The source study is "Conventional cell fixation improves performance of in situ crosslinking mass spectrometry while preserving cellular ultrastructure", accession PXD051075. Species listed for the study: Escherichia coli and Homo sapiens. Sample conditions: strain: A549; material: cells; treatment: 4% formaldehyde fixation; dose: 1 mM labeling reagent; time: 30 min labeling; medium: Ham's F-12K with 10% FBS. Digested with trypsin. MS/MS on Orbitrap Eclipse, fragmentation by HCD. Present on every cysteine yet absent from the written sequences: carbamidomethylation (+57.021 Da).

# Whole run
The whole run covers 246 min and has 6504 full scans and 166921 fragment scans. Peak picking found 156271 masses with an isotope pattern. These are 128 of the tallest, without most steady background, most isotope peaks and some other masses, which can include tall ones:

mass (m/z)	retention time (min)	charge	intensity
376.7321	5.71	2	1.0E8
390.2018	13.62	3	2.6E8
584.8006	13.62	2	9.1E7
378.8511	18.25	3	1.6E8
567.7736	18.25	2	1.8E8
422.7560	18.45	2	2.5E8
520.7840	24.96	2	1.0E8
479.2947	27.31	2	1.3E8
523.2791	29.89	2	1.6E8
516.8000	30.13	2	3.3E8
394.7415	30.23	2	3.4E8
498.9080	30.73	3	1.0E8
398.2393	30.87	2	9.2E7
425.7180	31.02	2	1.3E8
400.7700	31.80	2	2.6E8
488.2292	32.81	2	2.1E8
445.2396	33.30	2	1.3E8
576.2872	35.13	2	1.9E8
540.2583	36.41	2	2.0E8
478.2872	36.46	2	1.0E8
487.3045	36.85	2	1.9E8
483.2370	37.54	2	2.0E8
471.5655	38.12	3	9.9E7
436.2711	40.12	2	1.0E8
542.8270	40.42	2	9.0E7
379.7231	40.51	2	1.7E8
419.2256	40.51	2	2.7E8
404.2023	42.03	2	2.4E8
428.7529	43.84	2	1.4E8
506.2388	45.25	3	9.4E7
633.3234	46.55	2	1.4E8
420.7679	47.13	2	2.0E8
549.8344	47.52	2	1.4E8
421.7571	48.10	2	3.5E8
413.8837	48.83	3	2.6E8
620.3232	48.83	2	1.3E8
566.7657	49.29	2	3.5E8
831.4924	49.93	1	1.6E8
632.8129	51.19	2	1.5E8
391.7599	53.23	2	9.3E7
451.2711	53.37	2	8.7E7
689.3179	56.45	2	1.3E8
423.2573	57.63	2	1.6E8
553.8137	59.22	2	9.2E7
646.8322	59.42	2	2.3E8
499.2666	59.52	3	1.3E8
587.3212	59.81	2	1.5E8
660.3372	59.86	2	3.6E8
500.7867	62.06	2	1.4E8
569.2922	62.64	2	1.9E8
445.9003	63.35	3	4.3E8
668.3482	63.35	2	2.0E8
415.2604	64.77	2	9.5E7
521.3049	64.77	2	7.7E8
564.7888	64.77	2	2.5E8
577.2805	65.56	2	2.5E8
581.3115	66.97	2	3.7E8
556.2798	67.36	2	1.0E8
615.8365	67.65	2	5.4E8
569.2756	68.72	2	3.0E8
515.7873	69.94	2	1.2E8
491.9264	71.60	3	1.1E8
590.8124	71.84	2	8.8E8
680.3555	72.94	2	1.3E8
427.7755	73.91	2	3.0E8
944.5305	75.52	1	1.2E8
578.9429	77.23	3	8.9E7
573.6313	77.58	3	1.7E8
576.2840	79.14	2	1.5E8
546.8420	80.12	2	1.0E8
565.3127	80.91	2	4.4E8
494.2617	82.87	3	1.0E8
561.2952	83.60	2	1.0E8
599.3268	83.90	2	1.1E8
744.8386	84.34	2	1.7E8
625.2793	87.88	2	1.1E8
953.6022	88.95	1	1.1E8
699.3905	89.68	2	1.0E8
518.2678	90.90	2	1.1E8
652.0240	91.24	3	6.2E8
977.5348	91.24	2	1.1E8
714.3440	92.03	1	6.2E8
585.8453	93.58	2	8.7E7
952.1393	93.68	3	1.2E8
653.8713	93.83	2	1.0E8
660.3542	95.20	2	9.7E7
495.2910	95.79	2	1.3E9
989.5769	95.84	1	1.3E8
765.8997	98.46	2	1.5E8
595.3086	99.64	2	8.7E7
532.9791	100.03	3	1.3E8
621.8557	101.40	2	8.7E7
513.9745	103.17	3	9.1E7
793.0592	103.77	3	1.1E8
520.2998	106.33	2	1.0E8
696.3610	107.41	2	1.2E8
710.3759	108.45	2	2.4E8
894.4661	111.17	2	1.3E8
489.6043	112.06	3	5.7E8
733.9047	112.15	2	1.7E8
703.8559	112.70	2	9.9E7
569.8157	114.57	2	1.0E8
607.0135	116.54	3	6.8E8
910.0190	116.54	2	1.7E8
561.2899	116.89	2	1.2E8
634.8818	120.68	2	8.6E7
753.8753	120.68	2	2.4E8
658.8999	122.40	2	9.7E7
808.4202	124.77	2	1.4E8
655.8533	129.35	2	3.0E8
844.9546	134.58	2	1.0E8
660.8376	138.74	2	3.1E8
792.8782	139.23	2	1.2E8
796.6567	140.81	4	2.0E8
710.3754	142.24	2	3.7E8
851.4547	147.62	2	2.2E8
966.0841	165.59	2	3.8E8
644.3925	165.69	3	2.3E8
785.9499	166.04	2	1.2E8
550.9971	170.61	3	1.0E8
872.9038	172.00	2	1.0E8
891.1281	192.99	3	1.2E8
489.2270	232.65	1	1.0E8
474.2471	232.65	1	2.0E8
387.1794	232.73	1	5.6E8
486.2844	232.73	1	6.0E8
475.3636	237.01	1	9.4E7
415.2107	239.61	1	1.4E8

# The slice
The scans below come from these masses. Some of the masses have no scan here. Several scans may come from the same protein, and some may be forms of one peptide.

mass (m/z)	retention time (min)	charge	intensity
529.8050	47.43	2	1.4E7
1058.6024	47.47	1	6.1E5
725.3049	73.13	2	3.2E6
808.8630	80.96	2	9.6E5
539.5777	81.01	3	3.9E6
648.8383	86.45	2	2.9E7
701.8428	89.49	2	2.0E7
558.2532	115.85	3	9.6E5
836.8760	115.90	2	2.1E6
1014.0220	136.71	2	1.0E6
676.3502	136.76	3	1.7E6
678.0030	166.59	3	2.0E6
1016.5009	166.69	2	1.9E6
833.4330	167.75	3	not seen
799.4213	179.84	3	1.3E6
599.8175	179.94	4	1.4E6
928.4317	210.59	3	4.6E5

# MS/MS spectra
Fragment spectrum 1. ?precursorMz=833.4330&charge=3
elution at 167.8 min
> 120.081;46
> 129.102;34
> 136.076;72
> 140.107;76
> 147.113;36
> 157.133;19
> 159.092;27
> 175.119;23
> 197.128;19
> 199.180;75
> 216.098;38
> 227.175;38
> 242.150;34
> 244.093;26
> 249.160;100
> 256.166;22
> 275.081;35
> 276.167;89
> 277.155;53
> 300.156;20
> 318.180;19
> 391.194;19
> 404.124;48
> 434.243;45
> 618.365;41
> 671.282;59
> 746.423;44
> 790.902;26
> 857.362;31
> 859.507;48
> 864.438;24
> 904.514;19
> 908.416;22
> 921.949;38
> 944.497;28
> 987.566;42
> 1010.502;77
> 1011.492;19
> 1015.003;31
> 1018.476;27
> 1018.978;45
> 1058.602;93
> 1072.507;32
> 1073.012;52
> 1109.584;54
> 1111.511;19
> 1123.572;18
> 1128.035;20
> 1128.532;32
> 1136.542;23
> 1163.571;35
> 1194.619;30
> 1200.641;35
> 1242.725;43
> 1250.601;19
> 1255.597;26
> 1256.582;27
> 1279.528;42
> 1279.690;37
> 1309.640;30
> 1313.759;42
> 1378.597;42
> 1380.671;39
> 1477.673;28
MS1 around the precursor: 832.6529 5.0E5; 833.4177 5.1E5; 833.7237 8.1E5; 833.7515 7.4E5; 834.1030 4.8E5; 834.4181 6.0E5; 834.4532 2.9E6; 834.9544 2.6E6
Rank 1: CNEPAVWSQLAK(prop)AQLQK(prop)GMVK - 90%
From: Clathrin heavy chain 1 (CLTC, Q00610)
Fragment matches:
| m/z | ion |
|---|---|
| 147.113 | y1 |
| 434.243 | y4 |
| 618.365 | y5 |
| 746.423 | y6 |
| 859.507 | y7 |
| 987.566 | y8 |
| 1058.602 | y9 |
| 1242.725 | y10 |
| 1313.759 | y11 |
| 275.081 | b2 |
| 404.124 | b3 |
| 671.282 | b6 |
| 857.362 | b7 |
| 1256.582 | b11 |
| 129.102 | y1-H2O |
| 159.092 | immonium W |

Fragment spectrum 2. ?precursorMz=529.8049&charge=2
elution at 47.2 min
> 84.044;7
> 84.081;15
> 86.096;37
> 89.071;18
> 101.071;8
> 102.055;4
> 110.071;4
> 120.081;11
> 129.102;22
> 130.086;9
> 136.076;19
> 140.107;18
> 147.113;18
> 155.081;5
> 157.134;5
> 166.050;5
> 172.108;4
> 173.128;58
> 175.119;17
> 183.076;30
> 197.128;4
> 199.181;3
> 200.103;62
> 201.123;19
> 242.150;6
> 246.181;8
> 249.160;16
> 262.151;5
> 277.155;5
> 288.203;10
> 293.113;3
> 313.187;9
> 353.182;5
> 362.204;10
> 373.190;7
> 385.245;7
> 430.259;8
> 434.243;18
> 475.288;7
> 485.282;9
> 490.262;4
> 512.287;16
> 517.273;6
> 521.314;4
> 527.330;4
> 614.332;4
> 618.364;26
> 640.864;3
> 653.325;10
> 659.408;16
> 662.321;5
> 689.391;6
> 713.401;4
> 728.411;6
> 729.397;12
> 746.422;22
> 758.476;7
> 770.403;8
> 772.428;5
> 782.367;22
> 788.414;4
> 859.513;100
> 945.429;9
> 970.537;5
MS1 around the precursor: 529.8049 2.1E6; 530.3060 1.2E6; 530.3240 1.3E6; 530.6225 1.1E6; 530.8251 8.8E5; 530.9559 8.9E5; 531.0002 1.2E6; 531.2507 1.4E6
Against scan 1, this peptide measures about 1439.68 Da lighter. Shared peaks include scan 1's y1, y4, y5, y6 and y7.
Rank 1: AQLQK(prop)GMVK - 90%
From: Clathrin heavy chain 1 (CLTC, Q00610)
Fragment matches:
| m/z | ion |
|---|---|
| 147.113 | y1 |
| 246.181 | y2 |
| 434.243 | y4 |
| 618.364 | y5 |
| 746.422 | y6 |
| 859.513 | y7 |
| 430.259 | y7(2+) |
| 200.103 | b2 |
| 313.187 | b3 |
| 129.102 | y1-H2O |
| 130.086 | y1-NH3 |
| 729.397 | y6-NH3 |
| 970.537 | y8-NH3 |
| 183.076 | b2-NH3 |
| 172.108 | a2 |
| 242.150 | int. QL |
| 373.190 | int. K(prop)GM |
| 84.044 | immonium Q-NH3 |
| 84.081 | immonium K-NH3 |
| 86.096 | immonium L/I |
| 101.071 | immonium Q |

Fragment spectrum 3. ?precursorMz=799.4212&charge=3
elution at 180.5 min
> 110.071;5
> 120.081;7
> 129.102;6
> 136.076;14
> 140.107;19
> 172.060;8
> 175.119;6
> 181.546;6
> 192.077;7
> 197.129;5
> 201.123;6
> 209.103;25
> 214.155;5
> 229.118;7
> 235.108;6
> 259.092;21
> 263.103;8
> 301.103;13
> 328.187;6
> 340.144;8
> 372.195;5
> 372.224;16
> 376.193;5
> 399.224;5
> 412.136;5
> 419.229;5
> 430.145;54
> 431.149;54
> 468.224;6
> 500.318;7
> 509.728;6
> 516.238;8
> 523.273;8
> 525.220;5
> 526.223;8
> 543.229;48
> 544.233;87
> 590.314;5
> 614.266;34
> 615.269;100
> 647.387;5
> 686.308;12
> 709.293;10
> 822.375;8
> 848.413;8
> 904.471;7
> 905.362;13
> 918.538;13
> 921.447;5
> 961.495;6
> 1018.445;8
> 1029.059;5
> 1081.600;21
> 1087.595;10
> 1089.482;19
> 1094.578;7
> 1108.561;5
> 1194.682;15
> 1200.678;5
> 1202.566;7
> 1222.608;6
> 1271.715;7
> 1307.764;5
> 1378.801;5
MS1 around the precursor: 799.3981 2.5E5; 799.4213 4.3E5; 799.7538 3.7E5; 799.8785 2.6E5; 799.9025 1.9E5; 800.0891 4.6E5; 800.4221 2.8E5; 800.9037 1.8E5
Rank 1: AHMGMFTELAILYSK(prop)FKPQK - 85%
From: Clathrin heavy chain 1 (CLTC, Q00610) (or a close relative)
Fragment matches:
| m/z | ion |
|---|---|
| 372.224 | y3 |
| 500.318 | y4 |
| 647.387 | y5 |
| 918.538 | y7 |
| 1081.600 | y8 |
| 1194.682 | y9 |
| 1307.764 | y10 |
| 1378.801 | y11 |
| 1029.059 | y17(2+) |
| 1094.578 | y18(2+) |
| 209.103 | b2 |
| 340.144 | b3 |
| 905.362 | b8 |
| 1018.445 | b9 |
| 509.728 | b9(2+) |
| 1089.482 | b10 |
| 1202.566 | b11 |
| 129.102 | y1-H2O |
| 419.229 | int. SK(prop)F |
| 110.071 | immonium H |
| 120.081 | immonium F |
| 136.076 | immonium Y |

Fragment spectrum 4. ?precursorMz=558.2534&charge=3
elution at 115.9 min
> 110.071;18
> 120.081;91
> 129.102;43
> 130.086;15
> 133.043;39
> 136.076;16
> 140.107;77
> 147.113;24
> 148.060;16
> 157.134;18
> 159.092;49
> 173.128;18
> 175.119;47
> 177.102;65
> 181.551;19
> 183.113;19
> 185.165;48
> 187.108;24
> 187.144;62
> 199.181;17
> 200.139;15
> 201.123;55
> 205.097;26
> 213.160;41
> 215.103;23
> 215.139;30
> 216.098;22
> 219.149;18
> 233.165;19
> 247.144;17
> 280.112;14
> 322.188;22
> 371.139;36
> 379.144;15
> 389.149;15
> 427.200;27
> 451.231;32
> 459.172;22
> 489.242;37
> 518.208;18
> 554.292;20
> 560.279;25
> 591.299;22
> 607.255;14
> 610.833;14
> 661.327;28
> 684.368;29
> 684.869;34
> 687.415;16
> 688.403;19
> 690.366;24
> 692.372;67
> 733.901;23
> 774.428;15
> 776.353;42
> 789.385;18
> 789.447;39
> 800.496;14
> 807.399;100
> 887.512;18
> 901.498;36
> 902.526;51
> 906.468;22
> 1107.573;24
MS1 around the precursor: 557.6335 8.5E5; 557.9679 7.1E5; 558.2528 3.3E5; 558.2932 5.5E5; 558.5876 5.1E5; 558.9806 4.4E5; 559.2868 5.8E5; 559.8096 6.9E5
Rank 1: EVCFACVDGK(prop)EFR - 90%
From: Clathrin heavy chain 1 (CLTC, Q00610)
Fragment matches:
| m/z | ion |
|---|---|
| 175.119 | y1 |
| 322.188 | y2 |
| 451.231 | y3 |
| 692.372 | y5 |
| 807.399 | y6 |
| 906.468 | y7 |
| 389.149 | b3 |
| 607.255 | b5 |
| 789.385 | y6-H2O |
| 371.139 | b3-H2O |
| 518.208 | b4-H2O |
| 201.123 | a2 |
| 379.144 | int. CFA |
| 120.081 | immonium F |
| 133.043 | immonium C(cam) |

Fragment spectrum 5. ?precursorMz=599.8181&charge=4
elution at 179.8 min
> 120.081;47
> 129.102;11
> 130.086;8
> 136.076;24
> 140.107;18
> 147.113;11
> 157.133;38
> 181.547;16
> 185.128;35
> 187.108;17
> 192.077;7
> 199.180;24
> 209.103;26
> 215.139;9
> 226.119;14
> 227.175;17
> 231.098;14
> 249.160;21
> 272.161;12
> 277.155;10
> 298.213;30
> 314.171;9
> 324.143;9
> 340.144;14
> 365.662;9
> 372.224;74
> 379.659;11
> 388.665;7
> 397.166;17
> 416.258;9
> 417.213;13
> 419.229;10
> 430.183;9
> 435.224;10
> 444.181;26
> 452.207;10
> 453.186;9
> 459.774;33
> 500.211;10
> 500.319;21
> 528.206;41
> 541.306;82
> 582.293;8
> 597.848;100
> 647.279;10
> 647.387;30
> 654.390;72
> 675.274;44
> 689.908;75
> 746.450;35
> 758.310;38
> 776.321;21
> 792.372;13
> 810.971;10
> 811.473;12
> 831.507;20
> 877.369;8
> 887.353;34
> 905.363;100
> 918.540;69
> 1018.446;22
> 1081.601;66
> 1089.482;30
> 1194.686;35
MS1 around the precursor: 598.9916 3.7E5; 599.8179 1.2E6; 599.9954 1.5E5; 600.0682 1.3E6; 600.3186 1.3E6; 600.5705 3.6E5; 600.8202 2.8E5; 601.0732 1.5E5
The same neutral mass as scan 3, at another charge. Shared peaks include that scan's b9, b10, y3, y4, y5, y7, y8 and y9.
Rank 1: AHMGMFTELAILYSK(prop)FKPQK - 90%
From: Clathrin heavy chain 1 (CLTC, Q00610) (or a close relative)
Fragment matches:
| m/z | ion |
|---|---|
| 147.113 | y1 |
| 372.224 | y3 |
| 500.319 | y4 |
| 647.387 | y5 |
| 831.507 | y6 |
| 416.258 | y6(2+) |
| 918.540 | y7 |
| 459.774 | y7(2+) |
| 1081.601 | y8 |
| 541.306 | y8(2+) |
| 1194.686 | y9 |
| 597.848 | y9(2+) |
| 654.390 | y10(2+) |
| 689.908 | y11(2+) |
| 746.450 | y12(2+) |
| 810.971 | y13(2+) |
| 209.103 | b2 |
| 340.144 | b3 |
| 397.166 | b4 |
| 528.206 | b5 |
| 675.274 | b6 |
| 776.321 | b7 |
| 388.665 | b7(2+) |
| 905.363 | b8 |
| 453.186 | b8(2+) |
| 1018.446 | b9 |
| 1089.482 | b10 |
| 129.102 | y1-H2O |
| 130.086 | y1-NH3 |
| 758.310 | b7-H2O |
| 379.659 | b7-H2O(2+) |
| 887.353 | b8-H2O |
| 444.181 | b8-H2O(2+) |
| 500.211 | a5 |
| 647.279 | a6 |
| 877.369 | a8 |
| 157.133 | int. LA-CO |
| 185.128 | int. LA |
| 199.180 | int. IL-CO |
| 226.119 | int. PQ |
| 227.175 | int. IL |
| 231.098 | int. TE |
| 249.160 | int. LY-CO |
| 272.161 | int. SK(prop) |
| 277.155 | int. LY |
| 298.213 | int. LAI |
| 314.171 | int. ELA |
| 417.213 | int. YSK(prop)-H2O |
| 419.229 | int. SK(prop)F |
| 435.224 | int. YSK(prop) |
| 582.293 | int. YSK(prop)F |
| 120.081 | immonium F |
| 136.076 | immonium Y |
| 811.473 | y13(2+)+i |

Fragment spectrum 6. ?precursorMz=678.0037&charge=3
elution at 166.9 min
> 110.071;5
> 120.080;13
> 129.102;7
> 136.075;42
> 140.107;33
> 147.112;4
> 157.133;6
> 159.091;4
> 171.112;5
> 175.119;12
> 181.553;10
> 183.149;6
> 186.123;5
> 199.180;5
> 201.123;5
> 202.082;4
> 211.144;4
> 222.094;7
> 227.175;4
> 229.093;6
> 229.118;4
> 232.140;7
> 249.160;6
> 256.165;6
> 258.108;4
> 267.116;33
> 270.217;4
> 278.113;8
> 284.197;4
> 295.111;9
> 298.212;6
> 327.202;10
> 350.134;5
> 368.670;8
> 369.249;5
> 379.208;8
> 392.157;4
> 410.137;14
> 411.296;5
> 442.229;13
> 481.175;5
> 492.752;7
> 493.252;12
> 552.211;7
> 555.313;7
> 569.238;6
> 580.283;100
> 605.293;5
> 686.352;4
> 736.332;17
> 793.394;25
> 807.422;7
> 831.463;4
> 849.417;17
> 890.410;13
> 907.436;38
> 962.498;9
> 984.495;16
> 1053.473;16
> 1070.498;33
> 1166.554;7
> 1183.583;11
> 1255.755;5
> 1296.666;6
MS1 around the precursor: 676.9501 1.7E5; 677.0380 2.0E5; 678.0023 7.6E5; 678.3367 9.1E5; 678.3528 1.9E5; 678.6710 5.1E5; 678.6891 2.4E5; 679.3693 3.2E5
Rank 1: MYDAAK(prop)LLYNNVSNFGR - 90%
From: Clathrin heavy chain 1 (CLTC, Q00610)
Fragment matches:
| m/z | ion |
|---|---|
| 175.119 | y1 |
| 232.140 | y2 |
| 379.208 | y3 |
| 493.252 | y4 |
| 580.283 | y5 |
| 793.394 | y7 |
| 907.436 | y8 |
| 1070.498 | y9 |
| 1183.583 | y10 |
| 1296.666 | y11 |
| 295.111 | b2 |
| 410.137 | b3 |
| 481.175 | b4 |
| 552.211 | b5 |
| 736.332 | b6 |
| 368.670 | b6(2+) |
| 849.417 | b7 |
| 962.498 | b8 |
| 890.410 | y8-NH3 |
| 1053.473 | y9-NH3 |
| 1166.554 | y10-NH3 |
| 267.116 | a2 |
| 199.180 | int. LL-CO |
| 202.082 | int. SN |
| 227.175 | int. LL |
| 229.093 | int. NN |
| 256.165 | int. AK(prop) |
| 258.108 | int. DAA |
| 270.217 | int. K(prop)L-CO |
| 278.113 | int. YN |
| 298.212 | int. K(prop)L |
| 327.202 | int. AAK(prop) |
| 350.134 | int. YDA |
| 369.249 | int. AK(prop)L |
| 392.157 | int. YNN |
| 411.296 | int. K(prop)LL |
| 442.229 | int. DAAK(prop) |
| 120.080 | immonium F |
| 136.075 | immonium Y |

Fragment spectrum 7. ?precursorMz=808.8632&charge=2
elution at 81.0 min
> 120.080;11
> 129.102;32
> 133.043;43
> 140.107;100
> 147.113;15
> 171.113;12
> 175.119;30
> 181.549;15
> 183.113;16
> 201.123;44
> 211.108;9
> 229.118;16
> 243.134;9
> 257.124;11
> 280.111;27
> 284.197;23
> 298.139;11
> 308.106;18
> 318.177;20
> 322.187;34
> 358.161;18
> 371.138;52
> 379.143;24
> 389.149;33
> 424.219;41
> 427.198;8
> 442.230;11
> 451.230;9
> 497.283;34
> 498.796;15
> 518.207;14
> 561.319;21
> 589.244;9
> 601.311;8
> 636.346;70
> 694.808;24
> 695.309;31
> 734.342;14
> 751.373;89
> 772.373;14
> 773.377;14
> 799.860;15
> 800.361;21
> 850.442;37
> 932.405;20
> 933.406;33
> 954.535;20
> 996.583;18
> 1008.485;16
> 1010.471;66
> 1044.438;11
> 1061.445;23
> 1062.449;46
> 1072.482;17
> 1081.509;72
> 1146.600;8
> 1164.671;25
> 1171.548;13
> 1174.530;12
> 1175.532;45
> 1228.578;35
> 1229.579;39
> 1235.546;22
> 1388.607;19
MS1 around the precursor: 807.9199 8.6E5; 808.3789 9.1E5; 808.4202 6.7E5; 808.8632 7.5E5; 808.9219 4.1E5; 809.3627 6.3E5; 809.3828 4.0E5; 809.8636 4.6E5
Compared with scan 4, this peptide measures about 56.03 Da lighter. Recurring here: scan 4's b3, y1, y2 and y3. Shifted by that mass: scan 4's y5 to 636.346, y6 to 751.373, y7 to 850.442.
Rank 1: EVCFACVDGKEFR - 99%
From: Clathrin heavy chain 1 (CLTC, Q00610)
Fragment matches:
| m/z | ion |
|---|---|
| 175.119 | y1 |
| 322.187 | y2 |
| 451.230 | y3 |
| 636.346 | y5 |
| 751.373 | y6 |
| 850.442 | y7 |
| 1010.471 | y8 |
| 1081.509 | y9 |
| 1228.578 | y10 |
| 1388.607 | y11 |
| 694.808 | y11(2+) |
| 229.118 | b2 |
| 389.149 | b3 |
| 561.319 | y4-H2O |
| 734.342 | y6-NH3 |
| 211.108 | b2-H2O |
| 371.138 | b3-H2O |
| 518.207 | b4-H2O |
| 589.244 | b5-H2O |
| 201.123 | a2 |
| 799.860 | prec-H2O(2+) |
| 280.111 | int. CF-CO |
| 308.106 | int. CF |
| 379.143 | int. CFA |
| 120.080 | immonium F |
| 133.043 | immonium C(cam) |
| 695.309 | y11(2+)+i |
| 800.361 | prec-H2O(2+)+i |
| 1229.579 | y10+i |

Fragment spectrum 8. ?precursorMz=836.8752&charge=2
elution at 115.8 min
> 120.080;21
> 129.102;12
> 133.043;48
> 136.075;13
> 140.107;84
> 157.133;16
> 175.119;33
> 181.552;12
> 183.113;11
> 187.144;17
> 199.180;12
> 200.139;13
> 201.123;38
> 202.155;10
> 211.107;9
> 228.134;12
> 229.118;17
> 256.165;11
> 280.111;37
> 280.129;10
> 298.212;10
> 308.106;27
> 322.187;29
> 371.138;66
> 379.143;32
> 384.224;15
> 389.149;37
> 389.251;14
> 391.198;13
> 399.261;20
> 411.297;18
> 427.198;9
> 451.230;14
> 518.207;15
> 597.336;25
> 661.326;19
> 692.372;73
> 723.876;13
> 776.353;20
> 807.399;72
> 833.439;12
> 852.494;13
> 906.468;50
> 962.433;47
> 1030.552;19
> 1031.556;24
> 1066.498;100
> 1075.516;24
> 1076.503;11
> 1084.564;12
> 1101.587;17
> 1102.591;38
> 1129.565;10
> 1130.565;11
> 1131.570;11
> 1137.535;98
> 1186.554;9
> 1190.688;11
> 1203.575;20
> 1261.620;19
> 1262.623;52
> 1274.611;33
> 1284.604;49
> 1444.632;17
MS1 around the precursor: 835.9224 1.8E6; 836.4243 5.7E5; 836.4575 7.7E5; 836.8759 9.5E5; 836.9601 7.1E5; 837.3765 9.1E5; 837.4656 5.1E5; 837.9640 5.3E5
Same neutral mass as scan 4, at another charge and at about the same time. The peaks in common include that scan's b3, y1, y2, y3, y5, y6 and y7.
Rank 1: EVCFACVDGK(prop)EFR - 90%
From: Clathrin heavy chain 1 (CLTC, Q00610)
Fragment matches:
| m/z | ion |
|---|---|
| 175.119 | y1 |
| 322.187 | y2 |
| 451.230 | y3 |
| 692.372 | y5 |
| 807.399 | y6 |
| 906.468 | y7 |
| 1066.498 | y8 |
| 1137.535 | y9 |
| 1284.604 | y10 |
| 1444.632 | y11 |
| 229.118 | b2 |
| 389.149 | b3 |
| 211.107 | b2-H2O |
| 371.138 | b3-H2O |
| 518.207 | b4-H2O |
| 201.123 | a2 |
| 280.111 | int. CF-CO |
| 308.106 | int. CF |
| 379.143 | int. CFA |
| 120.080 | immonium F |
| 133.043 | immonium C(cam) |

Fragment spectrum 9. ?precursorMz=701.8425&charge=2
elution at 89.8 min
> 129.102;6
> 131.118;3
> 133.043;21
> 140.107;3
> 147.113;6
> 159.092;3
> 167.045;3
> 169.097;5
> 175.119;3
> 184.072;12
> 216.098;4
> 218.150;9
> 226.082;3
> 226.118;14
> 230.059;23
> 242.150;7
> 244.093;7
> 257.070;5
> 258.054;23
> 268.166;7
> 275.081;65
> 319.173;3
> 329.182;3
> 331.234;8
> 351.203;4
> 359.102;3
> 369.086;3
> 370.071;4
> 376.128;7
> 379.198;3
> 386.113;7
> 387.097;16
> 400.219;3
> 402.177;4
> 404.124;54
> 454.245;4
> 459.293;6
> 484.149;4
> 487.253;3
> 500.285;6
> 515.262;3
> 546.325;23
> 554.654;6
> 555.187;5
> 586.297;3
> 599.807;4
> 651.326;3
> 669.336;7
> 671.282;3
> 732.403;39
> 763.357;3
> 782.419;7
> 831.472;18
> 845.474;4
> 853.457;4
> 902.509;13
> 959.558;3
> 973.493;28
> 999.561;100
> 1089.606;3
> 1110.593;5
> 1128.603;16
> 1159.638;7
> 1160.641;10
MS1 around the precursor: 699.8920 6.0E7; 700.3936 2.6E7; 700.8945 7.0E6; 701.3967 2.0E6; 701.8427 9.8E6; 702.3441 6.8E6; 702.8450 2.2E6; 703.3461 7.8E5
Compared with scan 1, the neutral mass is about 1095.61 Da lighter. Shared peaks include scan 1's b2, b3, b6 and y1. Moved by the same mass: that scan's y11 to 218.150 (y2 here).
Rank 1: CNEPAVWSQLAK - 99%
From: Clathrin heavy chain 1 (CLTC, Q00610)
Fragment matches:
| m/z | ion |
|---|---|
| 147.113 | y1 |
| 218.150 | y2 |
| 331.234 | y3 |
| 459.293 | y4 |
| 546.325 | y5 |
| 732.403 | y6 |
| 831.472 | y7 |
| 902.509 | y8 |
| 999.561 | y9 |
| 500.285 | y9(2+) |
| 1128.603 | y10 |
| 275.081 | b2 |
| 404.124 | b3 |
| 671.282 | b6 |
| 129.102 | y1-H2O |
| 1110.593 | y10-H2O |
| 257.070 | b2-H2O |
| 258.054 | b2-NH3 |
| 386.113 | b3-H2O |
| 387.097 | b3-NH3 |
| 484.149 | b4-NH3 |
| 555.187 | b5-NH3 |
| 133.043 | a1 |
| 376.128 | a3 |
| 169.097 | int. PA |
| 216.098 | int. SQ |
| 226.082 | int. NE-H2O |
| 242.150 | int. QL |
| 244.093 | int. NE |
| 268.166 | int. PAV |
| 329.182 | int. SQL |
| 400.219 | int. SQLA |
| 402.177 | int. WSQ |
| 454.245 | int. PAVW |
| 515.262 | int. WSQL |
| 669.336 | int. PAVWSQ |
| 159.092 | immonium W |

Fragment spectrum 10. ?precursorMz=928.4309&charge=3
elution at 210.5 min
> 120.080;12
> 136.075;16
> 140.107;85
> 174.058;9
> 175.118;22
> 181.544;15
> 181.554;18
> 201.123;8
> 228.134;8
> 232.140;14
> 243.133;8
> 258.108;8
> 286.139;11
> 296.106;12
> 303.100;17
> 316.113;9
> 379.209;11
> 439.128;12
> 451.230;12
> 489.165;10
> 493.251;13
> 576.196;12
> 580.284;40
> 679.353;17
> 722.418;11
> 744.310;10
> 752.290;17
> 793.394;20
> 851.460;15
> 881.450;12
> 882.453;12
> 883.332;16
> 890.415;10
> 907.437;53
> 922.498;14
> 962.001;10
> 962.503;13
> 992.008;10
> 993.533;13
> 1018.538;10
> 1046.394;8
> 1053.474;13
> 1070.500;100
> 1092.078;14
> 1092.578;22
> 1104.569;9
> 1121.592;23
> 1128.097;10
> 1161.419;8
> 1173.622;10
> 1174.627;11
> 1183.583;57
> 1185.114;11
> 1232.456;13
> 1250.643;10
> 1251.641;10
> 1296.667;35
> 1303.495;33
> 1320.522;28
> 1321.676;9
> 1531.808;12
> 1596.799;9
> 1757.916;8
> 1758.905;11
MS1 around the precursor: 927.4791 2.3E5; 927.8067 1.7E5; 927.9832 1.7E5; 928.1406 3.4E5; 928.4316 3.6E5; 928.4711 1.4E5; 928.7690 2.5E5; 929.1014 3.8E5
Compared with scan 6, this peptide measures about 751.28 Da heavier. Shared peaks include that scan's y3, y4, y5, y7, y8, y9, y10 and y11. Shifted by that mass, divided by the ion's charge: scan 6's b2 to 1046.394 (b7 here), b3 to 1161.419 (b8 here), b4 to 1232.456 (b9 here), b5 to 1303.495 (b10 here), b6(2+) to 744.310 (b11(2+) here).
Rank 1: CYDEK(prop)MYDAAK(prop)LLYNNVSNFGR - 90%
From: Clathrin heavy chain 1 (CLTC, Q00610)
Fragment matches:
| m/z | ion |
|---|---|
| 175.118 | y1 |
| 232.140 | y2 |
| 379.209 | y3 |
| 493.251 | y4 |
| 580.284 | y5 |
| 679.353 | y6 |
| 793.394 | y7 |
| 907.437 | y8 |
| 1070.500 | y9 |
| 1183.583 | y10 |
| 1296.667 | y11 |
| 439.128 | b3 |
| 752.290 | b5 |
| 883.332 | b6 |
| 1046.394 | b7 |
| 1161.419 | b8 |
| 1232.456 | b9 |
| 1303.495 | b10 |
| 744.310 | b11(2+) |
| 890.415 | y8-NH3 |
| 1053.474 | y9-NH3 |
| 296.106 | a2 |
| 258.108 | int. DAA |
| 120.080 | immonium F |
| 136.075 | immonium Y |

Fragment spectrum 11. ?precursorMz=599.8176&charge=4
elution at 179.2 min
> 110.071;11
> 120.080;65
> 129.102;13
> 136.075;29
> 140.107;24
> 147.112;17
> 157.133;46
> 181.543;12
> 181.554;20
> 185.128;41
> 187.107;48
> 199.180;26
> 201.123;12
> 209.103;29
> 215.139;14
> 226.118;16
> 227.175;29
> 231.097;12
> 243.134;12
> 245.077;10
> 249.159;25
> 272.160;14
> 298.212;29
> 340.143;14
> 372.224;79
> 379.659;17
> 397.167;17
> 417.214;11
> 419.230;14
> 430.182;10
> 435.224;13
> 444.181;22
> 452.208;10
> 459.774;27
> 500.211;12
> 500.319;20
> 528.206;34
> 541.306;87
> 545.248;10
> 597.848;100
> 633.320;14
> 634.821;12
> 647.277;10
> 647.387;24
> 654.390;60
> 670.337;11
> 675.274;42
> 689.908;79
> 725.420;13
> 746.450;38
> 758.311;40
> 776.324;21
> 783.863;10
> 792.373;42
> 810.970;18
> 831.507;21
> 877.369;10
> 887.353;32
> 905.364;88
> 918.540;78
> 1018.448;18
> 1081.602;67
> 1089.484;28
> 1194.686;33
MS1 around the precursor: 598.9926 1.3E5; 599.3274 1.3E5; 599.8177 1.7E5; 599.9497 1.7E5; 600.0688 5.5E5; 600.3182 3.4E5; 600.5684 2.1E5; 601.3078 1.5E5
Same neutral mass as scan 3, at another charge. Recurring here: that scan's b9, b10, y3, y4, y5, y7, y8 and y9.
Rank 1: AHMGMFTELAILYSK(prop)FKPQK - 90%
From: Clathrin heavy chain 1 (CLTC, Q00610) (or a close relative)
Fragment matches:
| m/z | ion |
|---|---|
| 147.112 | y1 |
| 372.224 | y3 |
| 500.319 | y4 |
| 647.387 | y5 |
| 831.507 | y6 |
| 918.540 | y7 |
| 459.774 | y7(2+) |
| 1081.602 | y8 |
| 541.306 | y8(2+) |
| 1194.686 | y9 |
| 597.848 | y9(2+) |
| 654.390 | y10(2+) |
| 689.908 | y11(2+) |
| 746.450 | y12(2+) |
| 810.970 | y13(2+) |
| 209.103 | b2 |
| 340.143 | b3 |
| 397.167 | b4 |
| 528.206 | b5 |
| 675.274 | b6 |
| 776.324 | b7 |
| 905.364 | b8 |
| 1018.448 | b9 |
| 1089.484 | b10 |
| 545.248 | b10(2+) |
| 129.102 | y1-H2O |
| 758.311 | b7-H2O |
| 379.659 | b7-H2O(2+) |
| 887.353 | b8-H2O |
| 444.181 | b8-H2O(2+) |
| 500.211 | a5 |
| 647.277 | a6 |
| 877.369 | a8 |
| 157.133 | int. LA-CO |
| 185.128 | int. LA |
| 199.180 | int. IL-CO |
| 215.139 | int. EL-CO |
| 226.118 | int. PQ |
| 227.175 | int. IL |
| 231.097 | int. TE |
| 243.134 | int. EL |
| 272.160 | int. SK(prop) |
| 298.212 | int. LAI |
| 417.214 | int. YSK(prop)-H2O |
| 419.230 | int. SK(prop)F |
| 435.224 | int. YSK(prop) |
| 110.071 | immonium H |
| 120.080 | immonium F |
| 136.075 | immonium Y |

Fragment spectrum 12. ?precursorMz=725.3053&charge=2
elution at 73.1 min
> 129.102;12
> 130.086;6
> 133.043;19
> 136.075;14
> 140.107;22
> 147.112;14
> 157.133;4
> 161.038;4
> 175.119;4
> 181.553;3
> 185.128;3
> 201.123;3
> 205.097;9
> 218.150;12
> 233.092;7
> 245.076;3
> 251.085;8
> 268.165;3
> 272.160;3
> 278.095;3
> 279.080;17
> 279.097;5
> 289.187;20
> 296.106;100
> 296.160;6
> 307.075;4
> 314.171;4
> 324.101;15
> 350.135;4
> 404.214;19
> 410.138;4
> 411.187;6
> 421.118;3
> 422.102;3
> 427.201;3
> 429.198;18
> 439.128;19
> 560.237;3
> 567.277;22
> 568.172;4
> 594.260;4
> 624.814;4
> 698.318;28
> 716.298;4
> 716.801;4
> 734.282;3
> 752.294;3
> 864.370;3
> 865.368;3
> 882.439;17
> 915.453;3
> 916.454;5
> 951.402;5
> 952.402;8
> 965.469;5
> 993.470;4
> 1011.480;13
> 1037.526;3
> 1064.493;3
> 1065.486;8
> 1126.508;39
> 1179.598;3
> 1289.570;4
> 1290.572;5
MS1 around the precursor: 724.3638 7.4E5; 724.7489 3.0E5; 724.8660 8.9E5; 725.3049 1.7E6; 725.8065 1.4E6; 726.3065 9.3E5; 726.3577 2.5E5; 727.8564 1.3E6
Rank 1: CYDEK(prop)MYDAAK - 90%
From: Clathrin heavy chain 1 (CLTC, Q00610)
Fragment matches:
| m/z | ion |
|---|---|
| 147.112 | y1 |
| 218.150 | y2 |
| 289.187 | y3 |
| 404.214 | y4 |
| 567.277 | y5 |
| 698.318 | y6 |
| 882.439 | y7 |
| 1011.480 | y8 |
| 1126.508 | y9 |
| 1289.570 | y10 |
| 324.101 | b2 |
| 439.128 | b3 |
| 568.172 | b4 |
| 752.294 | b5 |
| 129.102 | y1-H2O |
| 130.086 | y1-NH3 |
| 201.123 | y2-NH3 |
| 272.160 | y3-NH3 |
| 993.470 | y8-H2O |
| 421.118 | b3-H2O |
| 734.282 | b5-H2O |
| 133.043 | a1 |
| 296.106 | a2 |
| 716.298 | prec-H2O(2+) |
| 245.076 | int. DE |
| 279.097 | int. YD |
| 296.160 | int. EK(prop)-H2O |
| 314.171 | int. EK(prop) |
| 350.135 | int. YDA |
| 410.138 | int. MYD |
| 411.187 | int. DEK(prop)-H2O |
| 429.198 | int. DEK(prop) |
| 560.237 | int. DEK(prop)M |
| 594.260 | int. K(prop)MYD |
| 136.075 | immonium Y |
| 716.801 | prec-H2O(2+)+i |
| 1290.572 | y10+i |

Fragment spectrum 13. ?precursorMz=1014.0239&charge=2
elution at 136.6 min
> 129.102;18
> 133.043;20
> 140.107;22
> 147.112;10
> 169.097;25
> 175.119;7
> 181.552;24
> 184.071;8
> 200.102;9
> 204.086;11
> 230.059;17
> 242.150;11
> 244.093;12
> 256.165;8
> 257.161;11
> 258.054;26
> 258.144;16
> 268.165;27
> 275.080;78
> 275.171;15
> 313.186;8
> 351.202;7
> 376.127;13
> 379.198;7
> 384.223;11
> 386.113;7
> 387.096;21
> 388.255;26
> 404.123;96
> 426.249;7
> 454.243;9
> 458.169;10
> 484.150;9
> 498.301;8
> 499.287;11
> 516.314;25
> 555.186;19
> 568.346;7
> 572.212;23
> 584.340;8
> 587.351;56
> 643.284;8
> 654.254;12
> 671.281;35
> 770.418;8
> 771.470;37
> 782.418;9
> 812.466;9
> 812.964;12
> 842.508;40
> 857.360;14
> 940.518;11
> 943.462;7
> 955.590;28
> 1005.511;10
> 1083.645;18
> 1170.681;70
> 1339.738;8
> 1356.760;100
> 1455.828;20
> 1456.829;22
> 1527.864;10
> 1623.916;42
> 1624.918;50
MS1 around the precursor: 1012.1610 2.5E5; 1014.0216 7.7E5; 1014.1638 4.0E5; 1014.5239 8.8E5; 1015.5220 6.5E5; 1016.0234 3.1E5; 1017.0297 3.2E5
Compared with scan 1, this peptide measures about 471.24 Da lighter. The peaks in common include scan 1's b2, b3, b6, b7 and y1. Shifted by that mass: scan 1's y6 to 275.171 (y2 here), y7 to 388.255 (y3 here), y8 to 516.314 (y4 here), y9 to 587.351 (y5 here), y10 to 771.470 (y6 here).
Rank 1: CNEPAVWSQLAK(prop)AQLQK - 90%
From: Clathrin heavy chain 1 (CLTC, Q00610)
Fragment matches:
| m/z | ion |
|---|---|
| 147.112 | y1 |
| 275.171 | y2 |
| 388.255 | y3 |
| 516.314 | y4 |
| 587.351 | y5 |
| 771.470 | y6 |
| 842.508 | y7 |
| 955.590 | y8 |
| 1083.645 | y9 |
| 1170.681 | y10 |
| 1356.760 | y11 |
| 1455.828 | y12 |
| 1623.916 | y14 |
| 812.466 | y14(2+) |
| 275.080 | b2 |
| 404.123 | b3 |
| 572.212 | b5 |
| 671.281 | b6 |
| 857.360 | b7 |
| 129.102 | y1-H2O |
| 257.161 | y2-H2O |
| 258.144 | y2-NH3 |
| 498.301 | y4-H2O |
| 499.287 | y4-NH3 |
| 1339.738 | y11-NH3 |
| 258.054 | b2-NH3 |
| 386.113 | b3-H2O |
| 387.096 | b3-NH3 |
| 484.150 | b4-NH3 |
| 555.186 | b5-NH3 |
| 654.254 | b6-NH3 |
| 133.043 | a1 |
| 376.127 | a3 |
| 643.284 | a6 |
| 1005.511 | prec-NH3(2+) |
| 169.097 | int. PA |
| 200.102 | int. AQ |
| 242.150 | int. QL |
| 244.093 | int. NE |
| 256.165 | int. AK(prop) |
| 268.165 | int. PAV |
| 313.186 | int. QLA |
| 384.223 | int. K(prop)AQ |
| 454.243 | int. PAVW |
| 812.964 | y14(2+)+i |
| 1456.829 | y12+i |
| 1624.918 | y14+i |

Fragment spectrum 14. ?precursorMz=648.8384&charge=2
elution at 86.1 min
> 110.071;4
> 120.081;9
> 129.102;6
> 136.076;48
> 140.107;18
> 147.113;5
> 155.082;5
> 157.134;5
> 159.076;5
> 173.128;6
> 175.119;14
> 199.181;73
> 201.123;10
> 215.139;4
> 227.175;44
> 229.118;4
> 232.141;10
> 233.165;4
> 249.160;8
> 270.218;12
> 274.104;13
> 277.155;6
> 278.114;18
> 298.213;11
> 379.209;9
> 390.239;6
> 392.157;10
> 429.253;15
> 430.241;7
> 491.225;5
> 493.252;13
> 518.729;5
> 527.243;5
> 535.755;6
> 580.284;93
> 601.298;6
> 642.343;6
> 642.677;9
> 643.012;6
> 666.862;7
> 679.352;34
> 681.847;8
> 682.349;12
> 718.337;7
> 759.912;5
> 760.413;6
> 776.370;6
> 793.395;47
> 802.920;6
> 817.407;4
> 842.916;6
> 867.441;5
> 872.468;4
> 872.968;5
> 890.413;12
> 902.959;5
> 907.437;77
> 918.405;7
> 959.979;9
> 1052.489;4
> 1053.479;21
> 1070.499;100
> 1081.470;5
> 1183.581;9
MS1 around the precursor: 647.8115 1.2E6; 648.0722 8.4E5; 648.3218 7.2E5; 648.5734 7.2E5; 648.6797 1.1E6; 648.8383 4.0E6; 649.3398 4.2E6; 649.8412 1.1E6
Against scan 6, this peptide measures about 735.33 Da lighter. The peaks in common include that scan's y2, y3, y4, y5, y7, y8, y9 and y10. Shifted by that mass: that scan's b8 to 227.175 (b2 here).
Rank 1: LLYNNVSNFGR - 99%
From: Clathrin heavy chain 1 (CLTC, Q00610)
Fragment matches:
| m/z | ion |
|---|---|
| 175.119 | y1 |
| 232.141 | y2 |
| 379.209 | y3 |
| 493.252 | y4 |
| 580.284 | y5 |
| 679.352 | y6 |
| 793.395 | y7 |
| 907.437 | y8 |
| 1070.499 | y9 |
| 535.755 | y9(2+) |
| 1183.581 | y10 |
| 227.175 | b2 |
| 390.239 | b3 |
| 776.370 | y7-NH3 |
| 890.413 | y8-NH3 |
| 1052.489 | y9-H2O |
| 1053.479 | y9-NH3 |
| 527.243 | y9-NH3(2+) |
| 601.298 | b5-NH3 |
| 199.181 | a2 |
| 249.160 | int. LY-CO |
| 277.155 | int. LY |
| 278.114 | int. YN |
| 392.157 | int. YNN |
| 491.225 | int. YNNV |
| 120.081 | immonium F |
| 136.076 | immonium Y |

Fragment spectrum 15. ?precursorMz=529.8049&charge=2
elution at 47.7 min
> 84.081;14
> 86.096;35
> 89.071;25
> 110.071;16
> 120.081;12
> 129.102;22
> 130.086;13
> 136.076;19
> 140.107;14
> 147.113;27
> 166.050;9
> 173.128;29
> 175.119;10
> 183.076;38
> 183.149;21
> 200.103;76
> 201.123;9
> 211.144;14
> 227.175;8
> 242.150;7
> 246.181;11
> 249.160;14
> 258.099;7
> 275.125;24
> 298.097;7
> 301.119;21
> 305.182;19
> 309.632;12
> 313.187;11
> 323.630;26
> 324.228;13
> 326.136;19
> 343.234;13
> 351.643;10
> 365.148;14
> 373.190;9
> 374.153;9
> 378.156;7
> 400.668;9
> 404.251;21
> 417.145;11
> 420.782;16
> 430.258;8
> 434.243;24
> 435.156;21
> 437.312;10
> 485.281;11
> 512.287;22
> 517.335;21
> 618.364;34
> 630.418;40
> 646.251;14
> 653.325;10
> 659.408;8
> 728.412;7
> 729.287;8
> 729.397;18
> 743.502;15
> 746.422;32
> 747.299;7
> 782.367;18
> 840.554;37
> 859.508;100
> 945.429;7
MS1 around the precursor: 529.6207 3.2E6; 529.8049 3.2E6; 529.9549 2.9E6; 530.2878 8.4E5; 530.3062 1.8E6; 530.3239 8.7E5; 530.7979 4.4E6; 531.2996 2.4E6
The same precursor as scan 2. Shared peaks include that scan's b3, y1, y2, y4, y5, y6, y7 and y7(2+).
Rank 1: AQLQK(prop)GMVK - 90%
From: Clathrin heavy chain 1 (CLTC, Q00610)
Fragment matches:
| m/z | ion |
|---|---|
| 147.113 | y1 |
| 246.181 | y2 |
| 434.243 | y4 |
| 618.364 | y5 |
| 746.422 | y6 |
| 859.508 | y7 |
| 430.258 | y7(2+) |
| 200.103 | b2 |
| 313.187 | b3 |
| 129.102 | y1-H2O |
| 130.086 | y1-NH3 |
| 729.397 | y6-NH3 |
| 183.076 | b2-NH3 |
| 373.190 | int. K(prop)GM |
| 84.081 | immonium K-NH3 |
| 86.096 | immonium L/I |

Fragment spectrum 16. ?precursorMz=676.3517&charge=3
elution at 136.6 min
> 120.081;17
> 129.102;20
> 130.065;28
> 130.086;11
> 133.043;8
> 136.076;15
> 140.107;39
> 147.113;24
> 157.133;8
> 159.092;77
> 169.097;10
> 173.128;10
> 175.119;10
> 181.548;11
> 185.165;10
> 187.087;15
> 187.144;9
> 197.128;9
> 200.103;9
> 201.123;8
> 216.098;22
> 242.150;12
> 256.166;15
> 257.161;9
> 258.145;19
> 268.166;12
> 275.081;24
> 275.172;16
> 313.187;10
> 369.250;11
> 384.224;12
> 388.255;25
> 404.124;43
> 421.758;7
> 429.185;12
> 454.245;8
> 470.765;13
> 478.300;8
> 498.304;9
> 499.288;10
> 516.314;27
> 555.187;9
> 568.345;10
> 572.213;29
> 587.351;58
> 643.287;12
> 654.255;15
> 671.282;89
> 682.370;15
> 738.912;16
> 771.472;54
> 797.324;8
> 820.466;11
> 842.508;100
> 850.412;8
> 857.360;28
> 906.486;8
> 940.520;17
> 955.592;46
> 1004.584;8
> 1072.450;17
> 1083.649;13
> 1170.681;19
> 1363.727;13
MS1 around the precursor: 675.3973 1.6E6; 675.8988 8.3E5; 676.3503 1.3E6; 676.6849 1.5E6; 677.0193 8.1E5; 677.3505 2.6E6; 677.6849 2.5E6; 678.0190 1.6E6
The same neutral mass as scan 13, in a different charge state and at about the same time. Recurring here: scan 13's y3, y4, y5, y6, y7, y8, y9 and y10.
Rank 1: CNEPAVWSQLAK(prop)AQLQK - 90%
From: Clathrin heavy chain 1 (CLTC, Q00610)
Fragment matches:
| m/z | ion |
|---|---|
| 147.113 | y1 |
| 275.172 | y2 |
| 388.255 | y3 |
| 516.314 | y4 |
| 587.351 | y5 |
| 771.472 | y6 |
| 842.508 | y7 |
| 421.758 | y7(2+) |
| 955.592 | y8 |
| 478.300 | y8(2+) |
| 1083.649 | y9 |
| 1170.681 | y10 |
| 275.081 | b2 |
| 404.124 | b3 |
| 572.213 | b5 |
| 671.282 | b6 |
| 857.360 | b7 |
| 1072.450 | b9 |
| 129.102 | y1-H2O |
| 130.086 | y1-NH3 |
| 257.161 | y2-H2O |
| 258.145 | y2-NH3 |
| 498.304 | y4-H2O |
| 499.288 | y4-NH3 |
| 555.187 | b5-NH3 |
| 654.255 | b6-NH3 |
| 133.043 | a1 |
| 643.287 | a6 |
| 169.097 | int. PA |
| 200.103 | int. AQ |
| 216.098 | int. SQ |
| 242.150 | int. QL |
| 256.166 | int. AK(prop) |
| 268.166 | int. PAV |
| 313.187 | int. QLA |
| 369.250 | int. LAK(prop) |
| 384.224 | int. K(prop)AQ |
| 454.245 | int. PAVW |
| 159.092 | immonium W |

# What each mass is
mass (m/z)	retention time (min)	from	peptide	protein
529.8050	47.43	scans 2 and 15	AQLQK(prop)GMVK	CLTC
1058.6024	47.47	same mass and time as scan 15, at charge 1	AQLQK(prop)GMVK	CLTC
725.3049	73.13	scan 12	CYDEK(prop)MYDAAK	CLTC
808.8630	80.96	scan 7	EVCFACVDGKEFR	CLTC
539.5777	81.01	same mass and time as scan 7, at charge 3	EVCFACVDGKEFR	CLTC
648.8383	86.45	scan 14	LLYNNVSNFGR	CLTC
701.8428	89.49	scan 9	CNEPAVWSQLAK	CLTC
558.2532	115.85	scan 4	EVCFACVDGK(prop)EFR	CLTC
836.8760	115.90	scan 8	EVCFACVDGK(prop)EFR	CLTC
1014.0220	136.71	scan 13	CNEPAVWSQLAK(prop)AQLQK	CLTC
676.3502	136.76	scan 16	CNEPAVWSQLAK(prop)AQLQK	CLTC
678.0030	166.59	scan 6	MYDAAK(prop)LLYNNVSNFGR	CLTC
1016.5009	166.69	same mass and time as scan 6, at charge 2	MYDAAK(prop)LLYNNVSNFGR	CLTC
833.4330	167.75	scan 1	CNEPAVWSQLAK(prop)AQLQK(prop)GMVK	CLTC
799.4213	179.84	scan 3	AHMGMFTELAILYSK(prop)FKPQK	CLTC (or a close relative)
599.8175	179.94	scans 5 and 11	AHMGMFTELAILYSK(prop)FKPQK	CLTC (or a close relative)
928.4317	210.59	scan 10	CYDEK(prop)MYDAAK(prop)LLYNNVSNFGR	CLTC

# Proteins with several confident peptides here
- Scans 1, 2, 3, 4, 5, 6, 7, 8, 9, 10, 11, 12, 13, 14, 15 and 16: 10 peptides of Clathrin heavy chain 1 (CLTC, Q00610). These scans cover residues 1102-1122, 1205-1226, 1255-1267 and 1312-1331 of its 1675 residues. 1 of the peptides could also come from a close relative.